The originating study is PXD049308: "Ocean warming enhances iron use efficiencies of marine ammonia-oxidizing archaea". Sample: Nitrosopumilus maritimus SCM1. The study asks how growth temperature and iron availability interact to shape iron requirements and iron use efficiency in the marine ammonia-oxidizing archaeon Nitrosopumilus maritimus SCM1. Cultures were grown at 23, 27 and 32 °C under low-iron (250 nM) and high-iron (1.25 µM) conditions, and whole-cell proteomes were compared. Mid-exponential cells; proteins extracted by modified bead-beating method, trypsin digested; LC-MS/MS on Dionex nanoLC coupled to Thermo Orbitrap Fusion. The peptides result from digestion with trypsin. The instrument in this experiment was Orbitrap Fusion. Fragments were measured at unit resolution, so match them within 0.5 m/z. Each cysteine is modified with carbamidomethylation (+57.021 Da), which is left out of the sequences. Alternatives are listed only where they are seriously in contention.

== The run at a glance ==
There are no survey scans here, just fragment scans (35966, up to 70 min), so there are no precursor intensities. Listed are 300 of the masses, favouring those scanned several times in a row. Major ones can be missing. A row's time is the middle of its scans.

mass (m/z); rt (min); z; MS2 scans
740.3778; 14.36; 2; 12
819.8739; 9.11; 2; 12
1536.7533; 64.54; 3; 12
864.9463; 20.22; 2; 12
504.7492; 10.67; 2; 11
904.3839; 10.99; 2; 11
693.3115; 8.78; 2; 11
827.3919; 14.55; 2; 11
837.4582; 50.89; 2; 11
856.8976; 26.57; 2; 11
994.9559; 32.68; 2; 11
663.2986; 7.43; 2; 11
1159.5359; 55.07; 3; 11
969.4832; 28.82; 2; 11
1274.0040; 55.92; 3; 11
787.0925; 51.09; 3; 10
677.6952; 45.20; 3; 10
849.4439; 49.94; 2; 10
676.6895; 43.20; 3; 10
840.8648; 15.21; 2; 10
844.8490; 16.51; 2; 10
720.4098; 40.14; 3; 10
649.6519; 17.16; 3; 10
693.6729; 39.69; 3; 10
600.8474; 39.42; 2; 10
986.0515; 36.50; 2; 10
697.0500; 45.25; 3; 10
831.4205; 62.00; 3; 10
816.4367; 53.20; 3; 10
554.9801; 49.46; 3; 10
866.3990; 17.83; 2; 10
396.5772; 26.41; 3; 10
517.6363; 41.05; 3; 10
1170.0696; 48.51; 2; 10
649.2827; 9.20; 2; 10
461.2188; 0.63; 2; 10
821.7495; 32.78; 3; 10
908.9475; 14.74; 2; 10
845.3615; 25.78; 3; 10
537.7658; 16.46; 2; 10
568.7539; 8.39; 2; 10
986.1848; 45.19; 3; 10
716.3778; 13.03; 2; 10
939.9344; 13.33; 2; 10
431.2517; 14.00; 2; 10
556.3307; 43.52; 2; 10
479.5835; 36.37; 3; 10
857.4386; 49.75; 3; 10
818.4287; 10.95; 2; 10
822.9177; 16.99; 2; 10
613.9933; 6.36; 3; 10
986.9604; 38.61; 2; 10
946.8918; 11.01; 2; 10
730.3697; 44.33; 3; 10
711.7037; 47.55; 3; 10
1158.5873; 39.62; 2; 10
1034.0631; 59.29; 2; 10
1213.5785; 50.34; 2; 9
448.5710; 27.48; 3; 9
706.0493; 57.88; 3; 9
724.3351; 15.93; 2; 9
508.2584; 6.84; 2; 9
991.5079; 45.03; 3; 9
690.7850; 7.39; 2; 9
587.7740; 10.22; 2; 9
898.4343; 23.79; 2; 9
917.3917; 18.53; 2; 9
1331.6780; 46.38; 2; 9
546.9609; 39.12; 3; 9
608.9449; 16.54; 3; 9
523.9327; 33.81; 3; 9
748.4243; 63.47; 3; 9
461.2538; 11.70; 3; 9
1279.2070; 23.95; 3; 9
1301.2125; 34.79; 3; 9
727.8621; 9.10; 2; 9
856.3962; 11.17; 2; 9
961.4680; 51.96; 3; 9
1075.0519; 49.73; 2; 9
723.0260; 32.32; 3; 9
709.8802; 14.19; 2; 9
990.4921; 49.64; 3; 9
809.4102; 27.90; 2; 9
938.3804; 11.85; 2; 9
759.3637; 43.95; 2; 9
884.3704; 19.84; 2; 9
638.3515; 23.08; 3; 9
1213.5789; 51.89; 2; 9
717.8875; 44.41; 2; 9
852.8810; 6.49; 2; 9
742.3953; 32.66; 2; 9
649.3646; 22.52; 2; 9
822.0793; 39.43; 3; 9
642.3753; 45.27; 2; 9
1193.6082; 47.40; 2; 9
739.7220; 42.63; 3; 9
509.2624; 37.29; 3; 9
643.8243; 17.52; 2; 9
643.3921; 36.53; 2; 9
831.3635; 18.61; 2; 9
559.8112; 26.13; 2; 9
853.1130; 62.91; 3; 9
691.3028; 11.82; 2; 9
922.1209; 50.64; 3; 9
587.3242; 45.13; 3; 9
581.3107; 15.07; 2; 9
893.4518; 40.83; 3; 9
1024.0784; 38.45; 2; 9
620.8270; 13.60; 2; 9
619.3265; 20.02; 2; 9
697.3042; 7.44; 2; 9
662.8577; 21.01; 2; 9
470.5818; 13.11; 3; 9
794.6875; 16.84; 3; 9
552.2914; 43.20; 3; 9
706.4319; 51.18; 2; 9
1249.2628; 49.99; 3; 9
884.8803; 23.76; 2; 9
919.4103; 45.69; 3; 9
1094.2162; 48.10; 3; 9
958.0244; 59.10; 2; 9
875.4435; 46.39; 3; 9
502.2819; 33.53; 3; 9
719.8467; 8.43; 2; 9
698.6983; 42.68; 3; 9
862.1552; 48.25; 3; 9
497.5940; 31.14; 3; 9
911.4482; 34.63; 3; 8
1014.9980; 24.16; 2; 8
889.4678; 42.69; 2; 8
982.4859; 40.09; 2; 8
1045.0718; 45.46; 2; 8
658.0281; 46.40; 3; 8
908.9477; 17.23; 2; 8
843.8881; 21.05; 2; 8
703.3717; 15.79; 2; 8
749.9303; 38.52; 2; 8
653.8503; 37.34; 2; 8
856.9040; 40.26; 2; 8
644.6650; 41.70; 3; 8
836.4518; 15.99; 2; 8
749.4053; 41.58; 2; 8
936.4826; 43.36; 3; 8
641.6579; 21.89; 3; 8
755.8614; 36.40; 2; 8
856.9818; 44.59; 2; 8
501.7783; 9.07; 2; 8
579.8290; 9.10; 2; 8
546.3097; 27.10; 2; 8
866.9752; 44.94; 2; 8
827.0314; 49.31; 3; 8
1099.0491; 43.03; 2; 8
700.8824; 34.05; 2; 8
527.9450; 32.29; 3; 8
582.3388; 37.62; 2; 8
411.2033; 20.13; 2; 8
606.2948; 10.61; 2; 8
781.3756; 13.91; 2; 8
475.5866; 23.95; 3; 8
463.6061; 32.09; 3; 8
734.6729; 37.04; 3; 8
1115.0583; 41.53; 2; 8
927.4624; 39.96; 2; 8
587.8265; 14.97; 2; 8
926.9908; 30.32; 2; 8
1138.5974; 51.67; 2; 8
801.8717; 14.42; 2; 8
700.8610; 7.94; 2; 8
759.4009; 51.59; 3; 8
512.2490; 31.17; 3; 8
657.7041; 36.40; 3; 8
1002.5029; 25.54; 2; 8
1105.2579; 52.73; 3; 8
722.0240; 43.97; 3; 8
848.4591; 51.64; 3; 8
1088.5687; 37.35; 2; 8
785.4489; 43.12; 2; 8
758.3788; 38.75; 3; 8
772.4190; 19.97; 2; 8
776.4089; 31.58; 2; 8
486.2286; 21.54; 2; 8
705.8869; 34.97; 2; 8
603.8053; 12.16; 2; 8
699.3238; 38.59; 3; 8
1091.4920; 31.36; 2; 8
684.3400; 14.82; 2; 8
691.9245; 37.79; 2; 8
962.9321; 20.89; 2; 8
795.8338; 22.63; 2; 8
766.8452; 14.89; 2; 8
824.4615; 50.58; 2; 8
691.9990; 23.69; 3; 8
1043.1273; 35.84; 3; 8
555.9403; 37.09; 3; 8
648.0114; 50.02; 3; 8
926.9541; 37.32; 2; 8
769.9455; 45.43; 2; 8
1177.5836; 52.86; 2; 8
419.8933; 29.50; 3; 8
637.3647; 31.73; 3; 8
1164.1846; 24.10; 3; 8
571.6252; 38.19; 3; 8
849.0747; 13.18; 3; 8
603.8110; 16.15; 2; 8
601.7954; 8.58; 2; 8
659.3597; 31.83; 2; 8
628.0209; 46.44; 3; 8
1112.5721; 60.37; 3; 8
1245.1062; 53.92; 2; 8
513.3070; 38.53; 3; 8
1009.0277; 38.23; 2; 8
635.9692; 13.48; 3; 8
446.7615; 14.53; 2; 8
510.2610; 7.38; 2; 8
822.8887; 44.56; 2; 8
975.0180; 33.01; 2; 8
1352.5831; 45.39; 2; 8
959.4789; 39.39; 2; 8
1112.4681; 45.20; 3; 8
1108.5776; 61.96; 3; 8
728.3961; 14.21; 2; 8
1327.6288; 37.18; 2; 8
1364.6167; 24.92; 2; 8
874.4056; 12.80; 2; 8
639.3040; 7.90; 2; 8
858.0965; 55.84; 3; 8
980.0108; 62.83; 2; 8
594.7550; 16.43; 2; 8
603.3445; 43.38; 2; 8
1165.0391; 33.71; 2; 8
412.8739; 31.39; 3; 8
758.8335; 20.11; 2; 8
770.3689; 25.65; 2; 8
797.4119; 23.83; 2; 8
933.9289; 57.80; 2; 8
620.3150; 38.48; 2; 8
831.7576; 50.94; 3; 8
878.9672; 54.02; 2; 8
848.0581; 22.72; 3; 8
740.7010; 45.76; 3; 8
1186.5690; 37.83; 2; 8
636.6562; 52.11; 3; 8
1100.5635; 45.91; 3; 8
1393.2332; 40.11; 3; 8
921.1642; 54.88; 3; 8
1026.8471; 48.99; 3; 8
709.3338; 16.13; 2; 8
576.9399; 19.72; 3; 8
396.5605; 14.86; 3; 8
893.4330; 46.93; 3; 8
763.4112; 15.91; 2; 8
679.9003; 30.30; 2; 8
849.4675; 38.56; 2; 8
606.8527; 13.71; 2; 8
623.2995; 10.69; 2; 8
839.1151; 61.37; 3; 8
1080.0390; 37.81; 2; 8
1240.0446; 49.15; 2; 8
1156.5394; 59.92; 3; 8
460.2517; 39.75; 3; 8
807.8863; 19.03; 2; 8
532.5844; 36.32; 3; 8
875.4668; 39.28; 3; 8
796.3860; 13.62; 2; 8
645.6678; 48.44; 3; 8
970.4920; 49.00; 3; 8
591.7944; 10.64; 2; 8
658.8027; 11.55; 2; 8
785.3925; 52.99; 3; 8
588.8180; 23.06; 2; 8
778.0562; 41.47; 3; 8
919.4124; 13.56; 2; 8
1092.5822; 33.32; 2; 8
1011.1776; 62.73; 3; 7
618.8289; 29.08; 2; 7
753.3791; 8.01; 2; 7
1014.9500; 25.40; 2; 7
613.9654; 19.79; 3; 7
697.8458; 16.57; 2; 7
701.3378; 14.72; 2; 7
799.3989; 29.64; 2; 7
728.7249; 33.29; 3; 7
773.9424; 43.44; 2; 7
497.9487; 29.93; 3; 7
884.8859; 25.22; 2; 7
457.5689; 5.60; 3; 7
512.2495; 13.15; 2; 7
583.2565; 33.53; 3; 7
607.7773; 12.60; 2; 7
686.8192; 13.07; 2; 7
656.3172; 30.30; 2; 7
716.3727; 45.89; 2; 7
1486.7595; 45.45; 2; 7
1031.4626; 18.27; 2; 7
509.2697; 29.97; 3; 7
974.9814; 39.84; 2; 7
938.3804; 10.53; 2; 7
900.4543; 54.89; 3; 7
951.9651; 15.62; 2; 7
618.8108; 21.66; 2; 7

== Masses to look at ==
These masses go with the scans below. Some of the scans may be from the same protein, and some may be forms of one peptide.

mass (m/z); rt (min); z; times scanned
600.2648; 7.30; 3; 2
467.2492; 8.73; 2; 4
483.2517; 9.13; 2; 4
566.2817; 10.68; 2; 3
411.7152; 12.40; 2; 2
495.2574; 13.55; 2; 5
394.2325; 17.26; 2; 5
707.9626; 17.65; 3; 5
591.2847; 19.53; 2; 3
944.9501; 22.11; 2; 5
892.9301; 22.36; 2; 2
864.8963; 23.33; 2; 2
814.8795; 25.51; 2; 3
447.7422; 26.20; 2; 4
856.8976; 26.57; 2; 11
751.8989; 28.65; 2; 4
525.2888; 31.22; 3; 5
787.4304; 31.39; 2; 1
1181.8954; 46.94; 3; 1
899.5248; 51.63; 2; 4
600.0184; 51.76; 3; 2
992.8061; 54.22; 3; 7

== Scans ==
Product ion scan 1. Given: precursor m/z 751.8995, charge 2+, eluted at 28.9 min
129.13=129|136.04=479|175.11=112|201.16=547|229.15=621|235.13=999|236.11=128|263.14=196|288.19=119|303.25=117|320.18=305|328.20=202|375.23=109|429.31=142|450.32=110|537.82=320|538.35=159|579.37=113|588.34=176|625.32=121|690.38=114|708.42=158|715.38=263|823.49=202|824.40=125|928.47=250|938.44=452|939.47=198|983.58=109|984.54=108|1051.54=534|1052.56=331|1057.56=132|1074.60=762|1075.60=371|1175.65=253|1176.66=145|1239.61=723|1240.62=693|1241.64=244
Fragment ions: y3 +VGK = 303.25 | y4 +F = 450.32 | y10 = 1074.60 | y10++ = 537.82 | y11 +T = 1175.65 | y11++ = 588.34 | b2 +DL = 229.15 | b3 +V = 328.20 | b4 +T = 429.31 | y1-H2O = 129.13 | y10-NH3 = 1057.56 | y11-H2O++ = 579.37 | b8-NH3 = 823.49 | a2 = 201.16 | b8-NH3 iso1 = 824.40 | y10 iso1 = 1075.60 | y11 iso1 = 1176.66
Suggested sequence: DLVTPENANVFVGK
ID confidence: 90%
Next best: none

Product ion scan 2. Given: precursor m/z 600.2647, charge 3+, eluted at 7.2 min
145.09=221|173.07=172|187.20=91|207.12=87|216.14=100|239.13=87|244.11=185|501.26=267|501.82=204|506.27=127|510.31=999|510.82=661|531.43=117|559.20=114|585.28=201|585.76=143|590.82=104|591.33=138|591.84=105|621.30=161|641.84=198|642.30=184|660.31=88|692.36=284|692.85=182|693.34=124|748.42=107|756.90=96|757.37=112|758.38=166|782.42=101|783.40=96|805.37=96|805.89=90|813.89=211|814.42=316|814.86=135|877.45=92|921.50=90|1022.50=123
Fragment ions: y4 = 506.27 | y5 +D = 621.30 | y6 +H = 758.38 | y7 +Y = 921.50 | y8 +T = 1022.50 | y9++ +M(ox) = 585.28 | y10++ +L = 641.84 | y11++ +T = 692.36 | y12++ +E = 756.90 | y13++ +N = 813.89 | b2 +AT = 173.07 | a2 = 145.09
Suggested sequence: ATNETLM(ox)TYHDACQK
ID confidence: 99%
Next best: none

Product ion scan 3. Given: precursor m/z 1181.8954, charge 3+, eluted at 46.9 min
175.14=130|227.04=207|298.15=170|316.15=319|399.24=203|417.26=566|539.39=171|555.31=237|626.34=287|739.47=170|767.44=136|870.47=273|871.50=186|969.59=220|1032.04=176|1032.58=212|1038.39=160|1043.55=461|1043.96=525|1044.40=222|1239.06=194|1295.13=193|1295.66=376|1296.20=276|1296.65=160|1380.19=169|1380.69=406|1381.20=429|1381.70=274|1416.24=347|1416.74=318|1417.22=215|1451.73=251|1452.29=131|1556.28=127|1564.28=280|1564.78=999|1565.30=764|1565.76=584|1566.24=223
Fragment ions: y10 = 1380.69 | y11 +A = 1451.73 | y21++ = 1239.06 | y22++ +D = 1296.20 | y24++ +LG = 1381.20 | b5++ = 227.04 | b21-H2O++ or b21-NH3++ = 1038.39
Suggested sequence: GKPVAICGLGDAAGYADN(deam)FVDAMEELHRYFQK
ID confidence: 30%
Next best: GKPVAICGLGDAAGYADNFVDAMEELHRYFQ(deam)K (5%); anything else (65%)
The fragments leave the site open.

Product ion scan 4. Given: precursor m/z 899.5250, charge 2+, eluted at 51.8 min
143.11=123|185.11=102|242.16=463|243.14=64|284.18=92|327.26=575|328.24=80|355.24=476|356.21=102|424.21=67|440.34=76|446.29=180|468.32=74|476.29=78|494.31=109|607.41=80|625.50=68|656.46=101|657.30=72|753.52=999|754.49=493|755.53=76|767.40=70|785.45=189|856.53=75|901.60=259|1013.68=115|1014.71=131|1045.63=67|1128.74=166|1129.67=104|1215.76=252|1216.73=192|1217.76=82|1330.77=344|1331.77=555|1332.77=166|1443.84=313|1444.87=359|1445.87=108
Fragment ions: y4 = 446.29 | y6 +PI = 656.46 | y7 +P = 753.52 | y9 +IF = 1013.68 | y10 +D = 1128.74 | y11 +S = 1215.76 | y12 +D = 1330.77 | y13 +I = 1443.84 | b2 +LA = 185.11 | b3 +G = 242.16 | b4 +I = 355.24 | b5 +I = 468.32 | b8 +DSD = 785.45 | b10 +IF = 1045.63 | b8-H2O = 767.40 | a4 = 327.26 | a5 = 440.34 | b4 iso1 = 356.21 | y7 iso1 = 754.49 | y10 iso1 = 1129.67 | y11 iso1 = 1216.73
Suggested sequence: LAGIIDSDIFPPISVIK
ID confidence: 99%
Next best: none

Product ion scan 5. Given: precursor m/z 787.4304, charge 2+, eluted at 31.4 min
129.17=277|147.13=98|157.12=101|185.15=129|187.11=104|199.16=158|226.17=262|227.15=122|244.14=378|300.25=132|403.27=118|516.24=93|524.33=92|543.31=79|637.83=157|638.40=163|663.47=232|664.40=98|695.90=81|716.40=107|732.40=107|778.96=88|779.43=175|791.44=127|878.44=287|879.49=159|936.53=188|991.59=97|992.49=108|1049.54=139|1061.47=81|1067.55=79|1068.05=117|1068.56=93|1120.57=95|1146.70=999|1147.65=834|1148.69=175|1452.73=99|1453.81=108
Fragment ions: y6 = 716.40 | y7 +Y = 879.49 | y8 +G = 936.53 | y9 +L = 1049.54 | y10 +P = 1146.70 | y11++ +K = 637.83 | b2 +AI = 185.15 | b3 +D = 300.25 | b6 +KPL = 638.40 | a2 or y1-H2O = 157.12 | y10 iso1 = 1147.65
Suggested sequence: AIDKPLGYAINWGR
ID confidence: 99%
Next best: none

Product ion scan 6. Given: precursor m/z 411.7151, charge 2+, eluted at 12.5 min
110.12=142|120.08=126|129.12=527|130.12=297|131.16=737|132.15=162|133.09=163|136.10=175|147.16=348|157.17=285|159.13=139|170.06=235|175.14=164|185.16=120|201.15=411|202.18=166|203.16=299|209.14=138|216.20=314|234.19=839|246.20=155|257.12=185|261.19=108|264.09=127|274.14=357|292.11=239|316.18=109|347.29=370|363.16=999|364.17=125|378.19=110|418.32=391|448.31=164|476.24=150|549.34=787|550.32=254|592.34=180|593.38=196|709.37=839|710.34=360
Fragment ions: y1 +K = 147.16 | y2 +S = 234.19 | y3 +I = 347.29 | y4 +A = 418.32 | y5 +M = 549.34 | y6 +C = 709.37 | b2 +LC = 274.14 | b4 +MA = 476.24 | y1-H2O = 129.12 | y2-H2O = 216.20 | a2 = 246.20 | y5 iso1 = 550.32 | y6 iso1 = 710.34
Suggested sequence: LCMAISK
ID confidence: 99%
Next best: none

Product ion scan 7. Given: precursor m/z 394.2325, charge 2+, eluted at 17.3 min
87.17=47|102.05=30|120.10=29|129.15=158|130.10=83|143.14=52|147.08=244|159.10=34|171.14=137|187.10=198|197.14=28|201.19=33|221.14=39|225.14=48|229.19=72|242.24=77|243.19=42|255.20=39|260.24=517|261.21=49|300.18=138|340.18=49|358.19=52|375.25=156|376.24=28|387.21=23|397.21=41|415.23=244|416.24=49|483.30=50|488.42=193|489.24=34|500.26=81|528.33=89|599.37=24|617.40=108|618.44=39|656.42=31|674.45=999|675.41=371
Fragment ions: y1 +K = 147.08 | y2 +L = 260.24 | y3 +D = 375.25 | y4 +L = 488.42 | y5 +E = 617.40 | y6 +G = 674.45 | b2 +IG = 171.14 | b3 +E = 300.18 | b5 +LD = 528.33 | y1-H2O = 129.15 | y2-H2O = 242.24 | y3-NH3 = 358.19 | y5-H2O = 599.37 | y6-H2O = 656.42 | a2 = 143.14 | a5 = 500.26 | y3 iso1 = 376.24 | y4 iso1 = 489.24 | y5 iso1 = 618.44 | y6 iso1 = 675.41
Suggested sequence: IGELDLK
ID confidence: 99%
Next best: none

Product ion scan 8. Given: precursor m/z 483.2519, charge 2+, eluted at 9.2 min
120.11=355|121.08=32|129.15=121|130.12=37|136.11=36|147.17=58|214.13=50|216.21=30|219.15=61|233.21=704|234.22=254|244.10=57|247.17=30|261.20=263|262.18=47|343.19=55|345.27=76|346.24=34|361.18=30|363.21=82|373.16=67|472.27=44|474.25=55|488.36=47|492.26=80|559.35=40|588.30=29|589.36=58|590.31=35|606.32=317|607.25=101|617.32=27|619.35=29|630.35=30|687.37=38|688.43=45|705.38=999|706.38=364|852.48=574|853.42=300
Fragment ions: y1 +K = 147.17 | y2 +S = 234.22 | y3 +E = 363.21 | y4 +E = 492.26 | y5 +N = 606.32 | y6 +V = 705.38 | y7 +F = 852.48 | b2 +IF = 261.20 | y1-H2O = 129.15 | y2-H2O = 216.21 | y3-H2O = 345.27 | y5-H2O = 588.30 | y5-NH3 = 589.36 | y6-H2O = 687.37 | y6-NH3 = 688.43 | b3-NH3 = 343.19 | a2 = 233.21 | imm. F = 120.11 | y5 iso1 = 607.25 | y6 iso1 = 706.38 | y7 iso1 = 853.42
Suggested sequence: IFVNEESK
ID confidence: 99%
Next best: none

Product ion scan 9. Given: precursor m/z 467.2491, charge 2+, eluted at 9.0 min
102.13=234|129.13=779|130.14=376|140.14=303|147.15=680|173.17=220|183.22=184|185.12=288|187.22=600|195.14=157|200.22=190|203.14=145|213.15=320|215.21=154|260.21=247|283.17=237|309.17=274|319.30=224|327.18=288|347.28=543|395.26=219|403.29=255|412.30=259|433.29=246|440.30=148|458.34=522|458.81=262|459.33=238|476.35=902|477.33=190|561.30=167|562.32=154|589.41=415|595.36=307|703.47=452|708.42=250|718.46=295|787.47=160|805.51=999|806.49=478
Fragment ions: y1 +K = 147.15 | y2 +I = 260.21 | y3 +S = 347.28 | y4 +E = 476.35 | y5 +I = 589.41 | y6 +N = 703.47 | b7 = 787.47 | y1-H2O = 129.13 | b2-H2O = 213.15 | b3-H2O = 327.18 | b4-H2O = 440.30 | a1 = 102.13 | a2 = 203.14 | y4 iso1 = 477.33
Suggested sequence: ETNIESIK
ID confidence: 99%
Next best: none

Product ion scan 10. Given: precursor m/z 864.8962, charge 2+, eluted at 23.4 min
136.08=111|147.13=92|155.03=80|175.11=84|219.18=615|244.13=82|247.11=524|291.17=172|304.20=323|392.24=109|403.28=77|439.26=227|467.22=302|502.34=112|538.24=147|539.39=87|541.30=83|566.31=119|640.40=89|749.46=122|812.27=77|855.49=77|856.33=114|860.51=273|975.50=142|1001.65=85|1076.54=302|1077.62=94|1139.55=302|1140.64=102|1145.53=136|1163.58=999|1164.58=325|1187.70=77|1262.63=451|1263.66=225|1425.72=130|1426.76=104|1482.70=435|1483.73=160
Fragment ions: y1 +K = 147.13 | y3 +GS = 291.17 | y4 +T = 392.24 | y6 +TF = 640.40 | y8 +GY = 860.51 | y9 +D = 975.50 | y10 +T = 1076.54 | y11 +S = 1163.58 | y12 +V = 1262.63 | y13 +Y = 1425.72 | y14 +G = 1482.70 | b2 +M(ox)V = 247.11 | b3 +G = 304.20 | b4 +Y = 467.22 | b5 +V = 566.31 | y11-H2O = 1145.53 | a2 = 219.18 | a4 = 439.26 | a5 = 538.24 | imm. Y = 136.08 | y10 iso1 = 1077.62 | y11 iso1 = 1164.58 | y12 iso1 = 1263.66 | y13 iso1 = 1426.76 | y14 iso1 = 1483.73
Suggested sequence: M(ox)VGYVSTDGYTFTGSK
ID confidence: 99%
Next best: none

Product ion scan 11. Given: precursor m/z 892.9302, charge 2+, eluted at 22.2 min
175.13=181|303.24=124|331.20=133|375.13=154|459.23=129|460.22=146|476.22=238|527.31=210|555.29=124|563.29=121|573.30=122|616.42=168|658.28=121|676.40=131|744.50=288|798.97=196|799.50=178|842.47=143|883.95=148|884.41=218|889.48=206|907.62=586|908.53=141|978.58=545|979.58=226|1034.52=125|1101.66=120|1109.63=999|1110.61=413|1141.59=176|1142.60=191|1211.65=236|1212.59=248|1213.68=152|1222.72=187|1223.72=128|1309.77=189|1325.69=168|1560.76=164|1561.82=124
Fragment ions: y1 +R = 175.13 | y2 +K = 303.24 | y5 +EAI = 616.42 | y6 +Q = 744.50 | y7 +Y = 907.62 | y8 +A = 978.58 | y9 +M = 1109.63 | y9++ = 555.29 | y10 +I = 1222.72 | y11 +S = 1309.77 | y14++ +GDD = 798.97 | y15++ +S = 842.47 | b5 = 476.22 | b6 +S = 563.29 | b7 +I = 676.40 | y7-H2O = 889.48 | b5-NH3 = 459.23 | b7-H2O = 658.28 | precursor-H2O++ = 883.95 | y7 iso1 = 908.53 | y8 iso1 = 979.58 | y9 iso1 = 1110.61 | y10 iso1 = 1223.72
Suggested sequence: TSGDDSIMAYQEAIKR
ID confidence: 99%
Next best: none

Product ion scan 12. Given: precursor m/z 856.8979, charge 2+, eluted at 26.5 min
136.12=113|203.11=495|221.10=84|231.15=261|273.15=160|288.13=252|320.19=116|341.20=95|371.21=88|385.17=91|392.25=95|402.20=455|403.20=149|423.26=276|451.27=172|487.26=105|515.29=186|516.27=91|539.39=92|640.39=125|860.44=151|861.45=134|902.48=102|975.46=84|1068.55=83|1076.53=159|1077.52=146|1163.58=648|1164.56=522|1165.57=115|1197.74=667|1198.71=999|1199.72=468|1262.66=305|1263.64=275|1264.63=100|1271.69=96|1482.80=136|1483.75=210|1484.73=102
Compared with scan 10, this peptide measures about 16.00 Da lighter. Shared peaks include that scan's y4, y6, y8, y9, y10, y11, y12 and y14. Shifted by that mass: scan 10's b2 to 231.15, b3 to 288.13, b4 to 451.27.
Fragment ions: y4 = 392.25 | y5 +F = 539.39 | y6 +T = 640.39 | y8 +GY = 860.44 | y9 +D = 975.46 | y10 +T = 1076.53 | y11 +S = 1163.58 | y12 +V = 1262.66 | y14 +GY = 1482.80 | b2 +MV = 231.15 | b3 +G = 288.13 | b4 +Y = 451.27 | y3-H2O = 273.15 | a2 = 203.11 | a4 = 423.26 | imm. Y = 136.12 | y11 iso1 = 1164.56 | y12 iso1 = 1263.64
Suggested sequence: MVGYVSTDGYTFTGSK
ID confidence: 99%
Next best: none

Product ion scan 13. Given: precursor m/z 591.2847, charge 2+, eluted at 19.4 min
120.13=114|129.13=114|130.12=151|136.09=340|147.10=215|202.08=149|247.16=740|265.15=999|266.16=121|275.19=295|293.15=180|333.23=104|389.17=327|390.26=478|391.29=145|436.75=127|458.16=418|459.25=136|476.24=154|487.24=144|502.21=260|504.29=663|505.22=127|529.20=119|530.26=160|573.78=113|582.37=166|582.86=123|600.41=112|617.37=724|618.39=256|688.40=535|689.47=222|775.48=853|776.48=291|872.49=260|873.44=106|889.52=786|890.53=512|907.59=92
Fragment ions: y1 +K = 147.10 | y2 +W = 333.23 | y3 +G = 390.26 | y4 +N = 504.29 | y5 +L = 617.37 | y6 +A = 688.40 | y7 +S = 775.48 | y8 +N = 889.52 | b2 +EY = 293.15 | y1-H2O = 129.13 | y1-NH3 = 130.12 | y4-NH3 = 487.24 | y8-NH3 = 872.49 | b2-H2O = 275.19 | b3-H2O = 389.17 | b4-H2O = 476.24 | a2 = 265.15 | precursor-H2O++ = 582.37 | imm. Y = 136.09 | y3 iso1 = 391.29 | y4 iso1 = 505.22 | y5 iso1 = 618.39 | y6 iso1 = 689.47 | y7 iso1 = 776.48 | y8-NH3 iso1 = 873.44 | y8 iso1 = 890.53
Suggested sequence: EYNSALNGWK
ID confidence: 99%
Next best: none

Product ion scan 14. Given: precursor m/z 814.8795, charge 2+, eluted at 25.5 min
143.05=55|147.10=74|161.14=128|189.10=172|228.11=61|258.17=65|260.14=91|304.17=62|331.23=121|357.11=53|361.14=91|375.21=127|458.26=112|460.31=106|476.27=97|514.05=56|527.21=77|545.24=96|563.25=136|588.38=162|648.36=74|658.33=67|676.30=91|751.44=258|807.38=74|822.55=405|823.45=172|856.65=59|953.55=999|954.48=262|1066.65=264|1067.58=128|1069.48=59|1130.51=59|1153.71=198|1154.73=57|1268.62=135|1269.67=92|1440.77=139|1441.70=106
Compared with scan 11, the neutral mass is about 156.10 Da lighter. The peaks in common include that scan's b5, b6 and b7. Moved by the same mass: scan 11's y2 to 147.10 (y1 here), y5 to 460.31 (y4 here), y6 to 588.38 (y5 here), y7 to 751.44 (y6 here), y8 to 822.55 (y7 here).
Fragment ions: y1 +K = 147.10 | y2 +I = 260.14 | y3 +A = 331.23 | y4 +E = 460.31 | y5 +Q = 588.38 | y6 +Y = 751.44 | y7 +A = 822.55 | y8 +M = 953.55 | y9 +I = 1066.65 | y10 +S = 1153.71 | y11 +D = 1268.62 | y13 +GD = 1440.77 | b2 +TS = 189.10 | b4 +GD = 361.14 | b5 +D = 476.27 | b6 +S = 563.25 | b7 +I = 676.30 | b8 +M = 807.38 | b3-H2O = 228.11 | b5-H2O = 458.26 | b6-H2O = 545.24 | b7-H2O = 658.33 | a2 = 161.14 | a7 = 648.36 | y7 iso1 = 823.45 | y8 iso1 = 954.48 | y9 iso1 = 1067.58 | y10 iso1 = 1154.73 | y11 iso1 = 1269.67 | y13 iso1 = 1441.70
Suggested sequence: TSGDDSIMAYQEAIK
ID confidence: 99%
Next best: none

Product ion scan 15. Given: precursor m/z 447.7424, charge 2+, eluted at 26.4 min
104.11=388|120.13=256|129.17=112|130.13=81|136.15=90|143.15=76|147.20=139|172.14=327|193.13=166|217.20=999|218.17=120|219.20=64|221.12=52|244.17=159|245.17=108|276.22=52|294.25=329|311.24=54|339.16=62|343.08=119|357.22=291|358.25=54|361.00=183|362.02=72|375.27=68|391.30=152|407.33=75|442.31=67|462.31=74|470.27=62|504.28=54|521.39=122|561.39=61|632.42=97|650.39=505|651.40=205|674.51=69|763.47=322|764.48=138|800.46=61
Fragment ions: y1 +K = 147.20 | y2 +F = 294.25 | y3 +I = 407.33 | y4 +N = 521.39 | y5 +E = 650.39 | y6 +I = 763.47 | b2 +MI = 245.17 | y1-H2O = 129.17 | y2-H2O = 276.22 | y4-NH3 = 504.28 | y5-H2O = 632.42 | b3-NH3 = 357.22 | b4-H2O = 470.27 | a2 = 217.20 | imm. F = 120.13 | b3-NH3 iso1 = 358.25 | y5 iso1 = 651.40 | y6 iso1 = 764.48
Suggested sequence: MIENIFK
ID confidence: 99%
Next best: none

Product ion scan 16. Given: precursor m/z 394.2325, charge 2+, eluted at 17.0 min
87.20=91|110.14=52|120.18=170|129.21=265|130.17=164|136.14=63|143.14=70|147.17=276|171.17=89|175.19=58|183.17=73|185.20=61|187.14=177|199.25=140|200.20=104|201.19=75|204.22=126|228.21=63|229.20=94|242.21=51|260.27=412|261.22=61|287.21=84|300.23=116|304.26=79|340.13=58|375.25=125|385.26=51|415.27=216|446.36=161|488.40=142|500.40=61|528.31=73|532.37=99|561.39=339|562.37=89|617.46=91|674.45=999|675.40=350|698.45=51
Same precursor as scan 7 and at about the same time. Recurring here: that scan's b3, b5, y1, y2, y3, y4, y5 and y6.
Fragment ions: y1 +K = 147.17 | y2 +L = 260.27 | y3 +D = 375.25 | y4 +L = 488.40 | y5 +E = 617.46 | y6 +G = 674.45 | b2 +IG = 171.17 | b3 +E = 300.23 | b5 +LD = 528.31 | y1-H2O = 129.21 | y2-H2O = 242.21 | a2 = 143.14 | a5 = 500.40 | y6 iso1 = 675.40
Suggested sequence: IGELDLK
ID confidence: 99%
Next best: none

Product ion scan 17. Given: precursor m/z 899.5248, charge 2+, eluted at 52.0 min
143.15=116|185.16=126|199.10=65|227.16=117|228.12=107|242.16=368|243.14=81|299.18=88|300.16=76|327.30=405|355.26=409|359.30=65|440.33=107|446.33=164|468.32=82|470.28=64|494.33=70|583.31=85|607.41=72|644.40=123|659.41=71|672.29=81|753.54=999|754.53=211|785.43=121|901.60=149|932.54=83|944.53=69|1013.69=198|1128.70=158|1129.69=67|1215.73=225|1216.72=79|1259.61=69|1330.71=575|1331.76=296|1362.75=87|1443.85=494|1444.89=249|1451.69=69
The same precursor as scan 4 and at about the same time. The peaks in common include that scan's b8, y4, y7, y9, y10, y11, y12 and y13.
Fragment ions: y3 +VIK = 359.30 | y4 +S = 446.33 | y7 +PPI = 753.54 | y9 +IF = 1013.69 | y10 +D = 1128.70 | y11 +S = 1215.73 | y12 +D = 1330.71 | y13 +I = 1443.85 | b2 +LA = 185.16 | b3 +G = 242.16 | b4 +I = 355.26 | b5 +I = 468.32 | b6 +D = 583.31 | b8 +SD = 785.43 | a4 = 327.30 | a5 = 440.33 | y7 iso1 = 754.53 | y10 iso1 = 1129.69 | y11 iso1 = 1216.72 | y12 iso1 = 1331.76 | y13 iso1 = 1444.89
Suggested sequence: LAGIIDSDIFPPISVIK
ID confidence: 99%
Next best: none

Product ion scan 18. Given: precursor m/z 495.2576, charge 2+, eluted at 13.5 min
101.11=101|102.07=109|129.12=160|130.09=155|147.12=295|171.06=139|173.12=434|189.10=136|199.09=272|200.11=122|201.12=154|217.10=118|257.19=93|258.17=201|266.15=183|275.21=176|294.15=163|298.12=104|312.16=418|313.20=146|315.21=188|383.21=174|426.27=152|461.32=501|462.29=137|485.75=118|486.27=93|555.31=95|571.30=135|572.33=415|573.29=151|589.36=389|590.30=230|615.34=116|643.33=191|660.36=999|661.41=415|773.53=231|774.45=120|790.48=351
Fragment ions: y1 +K = 147.12 | y2 +Q = 275.21 | y3 +W = 461.32 | y4 +Q = 589.36 | y5 +A = 660.36 | y6 +L = 773.53 | b2 +ES = 217.10 | y1-H2O = 129.12 | y2-H2O = 257.19 | y2-NH3 = 258.17 | y4-NH3 = 572.33 | y5-NH3 = 643.33 | b2-H2O = 199.09 | b3-H2O = 312.16 | b4-H2O = 383.21 | a1 = 102.07 | a2 = 189.10 | precursor-H2O++ = 486.27 | y3 iso1 = 462.29 | y4-NH3 iso1 = 573.29 | y5 iso1 = 661.41 | y6 iso1 = 774.45
Suggested sequence: ESLAQWQK
ID confidence: 99%
Next best: none

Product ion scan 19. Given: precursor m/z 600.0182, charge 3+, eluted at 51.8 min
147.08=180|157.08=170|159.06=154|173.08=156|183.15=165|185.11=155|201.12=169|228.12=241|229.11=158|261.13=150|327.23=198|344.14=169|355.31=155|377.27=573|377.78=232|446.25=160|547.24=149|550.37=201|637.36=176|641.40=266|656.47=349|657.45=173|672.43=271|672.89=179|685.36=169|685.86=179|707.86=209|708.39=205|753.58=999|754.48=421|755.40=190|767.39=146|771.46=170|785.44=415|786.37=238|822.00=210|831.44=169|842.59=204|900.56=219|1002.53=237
The same neutral mass as scan 17, in a different charge state and at about the same time. The peaks in common include that scan's b2, b4, b8, y4 and y7.
Fragment ions: y1 +K = 147.08 | y4 +SVI = 446.25 | y6 +PI = 656.47 | y7 +P = 753.58 | y7++ = 377.27 | y8 +F = 900.56 | b2 +LA = 185.11 | b4 +GI = 355.31 | b8 = 785.44 | b8-H2O = 767.39 | a2 = 157.08 | a4 = 327.23 | y6 iso1 = 657.45 | y7 iso1 = 754.48 | b8 iso1 = 786.37
Suggested sequence: LAGIIDSDIFPPISVIK
ID confidence: 99%
Next best: none

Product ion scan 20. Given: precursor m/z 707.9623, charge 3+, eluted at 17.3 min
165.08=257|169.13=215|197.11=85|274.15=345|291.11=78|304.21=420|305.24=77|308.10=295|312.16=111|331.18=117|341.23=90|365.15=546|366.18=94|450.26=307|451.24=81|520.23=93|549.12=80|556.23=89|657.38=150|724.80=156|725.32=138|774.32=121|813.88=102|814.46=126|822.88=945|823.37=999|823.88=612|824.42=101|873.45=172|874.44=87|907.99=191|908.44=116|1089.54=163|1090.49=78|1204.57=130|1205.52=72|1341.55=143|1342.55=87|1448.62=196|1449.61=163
Fragment ions: y2 +ER = 304.21 | y4 +TD = 520.23 | y5 +H = 657.38 | y7 +SE = 873.45 | y9 +SE = 1089.54 | y10 +D = 1204.57 | y12 +DE = 1448.62 | y13++ +V = 774.32 | y14++ +P = 822.88 | y14+++ = 549.12 | y16++ +GL = 907.99 | b2 +FC = 308.10 | b3 +G = 365.15 | y14-H2O++ = 813.88 | b2-NH3 = 291.11 | a4 = 450.26 | b3 iso1 = 366.18 | y7 iso1 = 874.44 | y9 iso1 = 1090.49 | y10 iso1 = 1205.52 | y12 iso1 = 1449.61
Suggested sequence: FCGLPVDEDSESEHTDER
ID confidence: 99%
Next best: none

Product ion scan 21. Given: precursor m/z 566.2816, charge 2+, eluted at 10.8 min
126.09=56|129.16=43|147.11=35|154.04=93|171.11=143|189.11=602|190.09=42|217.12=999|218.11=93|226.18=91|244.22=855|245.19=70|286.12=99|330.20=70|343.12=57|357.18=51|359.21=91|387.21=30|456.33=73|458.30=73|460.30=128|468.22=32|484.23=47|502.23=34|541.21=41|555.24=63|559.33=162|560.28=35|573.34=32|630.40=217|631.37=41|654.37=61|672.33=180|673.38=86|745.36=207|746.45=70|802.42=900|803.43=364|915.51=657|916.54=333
Fragment ions: y1 +K = 147.11 | y2 +P = 244.22 | y3 +D = 359.21 | y4 +T = 460.30 | y5 +V = 559.33 | y6 +A = 630.40 | y7 +D = 745.36 | y8 +G = 802.42 | y9 +L = 915.51 | y9++ = 458.30 | b2 +SE = 217.12 | b3 +L = 330.20 | b4 +G = 387.21 | b5 +D = 502.23 | b6 +A = 573.34 | b7 +V = 672.33 | y1-H2O = 129.16 | y2-H2O = 226.18 | b5-H2O = 484.23 | b6-H2O = 555.24 | b7-H2O = 654.37 | a2 = 189.11 | y5 iso1 = 560.28 | y6 iso1 = 631.37 | b7 iso1 = 673.38 | y7 iso1 = 746.45 | y8 iso1 = 803.43 | y9 iso1 = 916.54
Suggested sequence: SELGDAVTDPK
ID confidence: 99%
Next best: none

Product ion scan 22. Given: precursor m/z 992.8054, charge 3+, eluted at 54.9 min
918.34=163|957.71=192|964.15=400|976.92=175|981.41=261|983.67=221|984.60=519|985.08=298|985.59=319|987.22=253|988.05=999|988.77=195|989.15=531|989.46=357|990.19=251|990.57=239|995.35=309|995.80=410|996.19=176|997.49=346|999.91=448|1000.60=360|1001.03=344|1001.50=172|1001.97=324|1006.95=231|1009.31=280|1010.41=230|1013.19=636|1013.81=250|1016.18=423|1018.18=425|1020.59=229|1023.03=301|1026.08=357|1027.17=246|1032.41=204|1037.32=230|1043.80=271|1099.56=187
Fragment ions: y8 = 1000.60 | y9 +V = 1099.56
Suggested sequence: GKPVAICGLGDAAGYADNFVDAMEELHR
ID confidence: 60%
Next best: anything else (40%)

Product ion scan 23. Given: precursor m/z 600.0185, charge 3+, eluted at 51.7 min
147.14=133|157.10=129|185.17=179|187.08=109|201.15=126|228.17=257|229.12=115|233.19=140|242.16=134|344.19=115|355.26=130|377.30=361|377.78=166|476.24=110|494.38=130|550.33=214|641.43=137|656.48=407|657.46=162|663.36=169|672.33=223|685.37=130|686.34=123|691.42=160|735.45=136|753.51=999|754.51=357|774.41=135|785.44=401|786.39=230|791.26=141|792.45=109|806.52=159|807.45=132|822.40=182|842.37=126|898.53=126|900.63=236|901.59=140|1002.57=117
The same precursor as scan 19 and at about the same time. The peaks in common include that scan's b2, b4, b8, y1, y6, y7, y7++ and y8.
Fragment ions: y1 +K = 147.14 | y6 = 656.48 | y7 +P = 753.51 | y7++ = 377.30 | y8 +F = 900.63 | b2 +LA = 185.17 | b3 +G = 242.16 | b4 +I = 355.26 | b8 = 785.44 | b9 +I = 898.53 | a2 = 157.10 | y6 iso1 = 657.46 | y7 iso1 = 754.51 | b8 iso1 = 786.39 | y8 iso1 = 901.59
Suggested sequence: LAGIIDSDIFPPISVIK
ID confidence: 99%
Next best: none

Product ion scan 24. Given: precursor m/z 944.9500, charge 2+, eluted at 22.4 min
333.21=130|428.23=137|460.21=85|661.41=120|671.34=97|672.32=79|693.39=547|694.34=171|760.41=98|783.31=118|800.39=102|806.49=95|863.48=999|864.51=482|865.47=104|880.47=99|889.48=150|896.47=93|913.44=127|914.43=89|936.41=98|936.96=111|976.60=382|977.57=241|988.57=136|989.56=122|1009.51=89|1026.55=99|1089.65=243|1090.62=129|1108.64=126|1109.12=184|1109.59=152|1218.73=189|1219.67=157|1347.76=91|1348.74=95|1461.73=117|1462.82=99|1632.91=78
Fragment ions: y3 +SAR = 333.21 | y7 = 693.39 | y8 +I = 806.49 | y9 +G = 863.48 | y10 +I = 976.60 | y11 +L = 1089.65 | y12 +E = 1218.73 | y13 +E = 1347.76 | y14 +N = 1461.73 | b4 = 428.23 | b6 +NE = 671.34 | b7 +E = 800.39 | b8 +L = 913.44 | b9 +I = 1026.55 | b7-NH3 = 783.31 | b8-NH3 = 896.47 | b9-NH3 = 1009.51 | y7 iso1 = 694.34 | y9 iso1 = 864.51 | b8 iso1 = 914.43 | y10 iso1 = 977.57 | y11 iso1 = 1090.62 | y12 iso1 = 1219.67 | y13 iso1 = 1348.74 | y14 iso1 = 1462.82
Suggested sequence: SPNENEELIGIGSTDSAR
ID confidence: 99%
Next best: none

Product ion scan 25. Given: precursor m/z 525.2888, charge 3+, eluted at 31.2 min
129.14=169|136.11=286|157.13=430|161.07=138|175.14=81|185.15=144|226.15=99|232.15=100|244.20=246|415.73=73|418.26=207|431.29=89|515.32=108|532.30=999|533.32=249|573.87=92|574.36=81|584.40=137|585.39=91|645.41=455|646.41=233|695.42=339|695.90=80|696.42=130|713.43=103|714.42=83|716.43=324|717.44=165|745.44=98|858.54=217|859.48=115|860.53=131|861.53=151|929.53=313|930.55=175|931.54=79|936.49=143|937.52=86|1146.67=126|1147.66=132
The same neutral mass as scan 5, in a different charge state and at about the same time. Shared peaks include scan 5's b2, y6, y8 and y10.
Fragment ions: y1 +R = 175.14 | y2 +G = 232.15 | y3 +W = 418.26 | y4 +N = 532.30 | y5 +I = 645.41 | y6 +A = 716.43 | y8 +GY = 936.49 | y10 +PL = 1146.67 | y10++ = 573.87 | b2 +AI = 185.15 | b8 = 858.54 | b9 +A = 929.53 | y4-NH3 = 515.32 | a2 or y1-H2O = 157.13 | b7 or y12++ = 695.42 | imm. Y = 136.11 | y4 iso1 = 533.32 | y5 iso1 = 646.41 | y6 iso1 = 717.44 | b8 iso1 = 859.48 | b9 iso1 = 930.55 | y8 iso1 = 937.52
Suggested sequence: AIDKPLGYAINWGR
ID confidence: 99%
Next best: none

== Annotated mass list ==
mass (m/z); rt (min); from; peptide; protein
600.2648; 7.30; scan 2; ATNETLM(ox)TYHDACQK; Uncharacterized protein (A9A608)
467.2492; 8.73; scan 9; ETNIESIK; Uncharacterized protein (A9A608)
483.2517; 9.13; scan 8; IFVNEESK; Proteasome assembly chaperone family protein (A9A3B4)
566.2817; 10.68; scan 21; SELGDAVTDPK; Flavodoxin (A9A2L3)
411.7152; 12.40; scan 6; LCMAISK; Proteasome assembly chaperone family protein (A9A3B4)
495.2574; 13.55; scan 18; ESLAQWQK; Uncharacterized protein (A9A608)
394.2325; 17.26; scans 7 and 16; IGELDLK; Flavodoxin (A9A2L3)
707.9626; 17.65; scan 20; FCGLPVDEDSESEHTDER; Flavodoxin (A9A2L3)
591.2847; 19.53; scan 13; EYNSALNGWK; Uncharacterized protein (A9A608)
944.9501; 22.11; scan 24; SPNENEELIGIGSTDSAR; Proteasome assembly chaperone family protein (A9A3B4)
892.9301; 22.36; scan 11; TSGDDSIMAYQEAIKR; Uncharacterized protein (A9A608)
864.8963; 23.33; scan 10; M(ox)VGYVSTDGYTFTGSK; Flavodoxin (A9A2L3)
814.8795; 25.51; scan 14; TSGDDSIMAYQEAIK; Uncharacterized protein (A9A608)
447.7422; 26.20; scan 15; MIENIFK; Uncharacterized protein (A9A608)
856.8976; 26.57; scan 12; MVGYVSTDGYTFTGSK; Flavodoxin (A9A2L3)
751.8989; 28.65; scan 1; DLVTPENANVFVGK; NADH-quinone oxidoreductase, B subunit (A9A345)
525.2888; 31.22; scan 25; AIDKPLGYAINWGR; NADH-quinone oxidoreductase, B subunit (A9A345)
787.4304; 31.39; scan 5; AIDKPLGYAINWGR; NADH-quinone oxidoreductase, B subunit (A9A345)
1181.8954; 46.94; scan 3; GKPVAICGLGDAAGYADN(deam)FVDAMEELHRYFQK (only a guess); Flavodoxin (A9A2L3), if the peptide is right
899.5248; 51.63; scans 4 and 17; LAGIIDSDIFPPISVIK; Proteasome assembly chaperone family protein (A9A3B4)
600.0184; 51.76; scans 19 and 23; LAGIIDSDIFPPISVIK; Proteasome assembly chaperone family protein (A9A3B4)
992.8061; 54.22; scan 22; GKPVAICGLGDAAGYADNFVDAMEELHR (uncertain); Flavodoxin (A9A2L3), if the peptide is right

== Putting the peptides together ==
- Scans 1, 5 and 25: 2 peptides of NADH-quinone oxidoreductase, B subunit (Nmar_0277, A9A345). These scans cover residues 4-17 and 25-38 of its 174 residues.
- Scans 2, 9, 11, 13, 14, 15 and 18: 7 peptides of Uncharacterized protein (Nmar_1590, A9A608). These scans cover residues 47-79, 113-127 and 139-154 of its 164 residues.
- Scans 4, 6, 8, 17, 19, 23 and 24: 4 peptides of Proteasome assembly chaperone family protein (Nmar_0647, A9A3B4). These scans cover residues 46-62, 72-79, 121-138 and 192-198 of its 237 residues.
- Scans 7, 10, 12, 16, 20 and 21: 4 peptides of Flavodoxin (Nmar_1356, A9A2L3). These scans cover residues 23-33, 78-84, 121-136 and 143-160 of its 174 residues. Scans 3 and 22 may belong here too.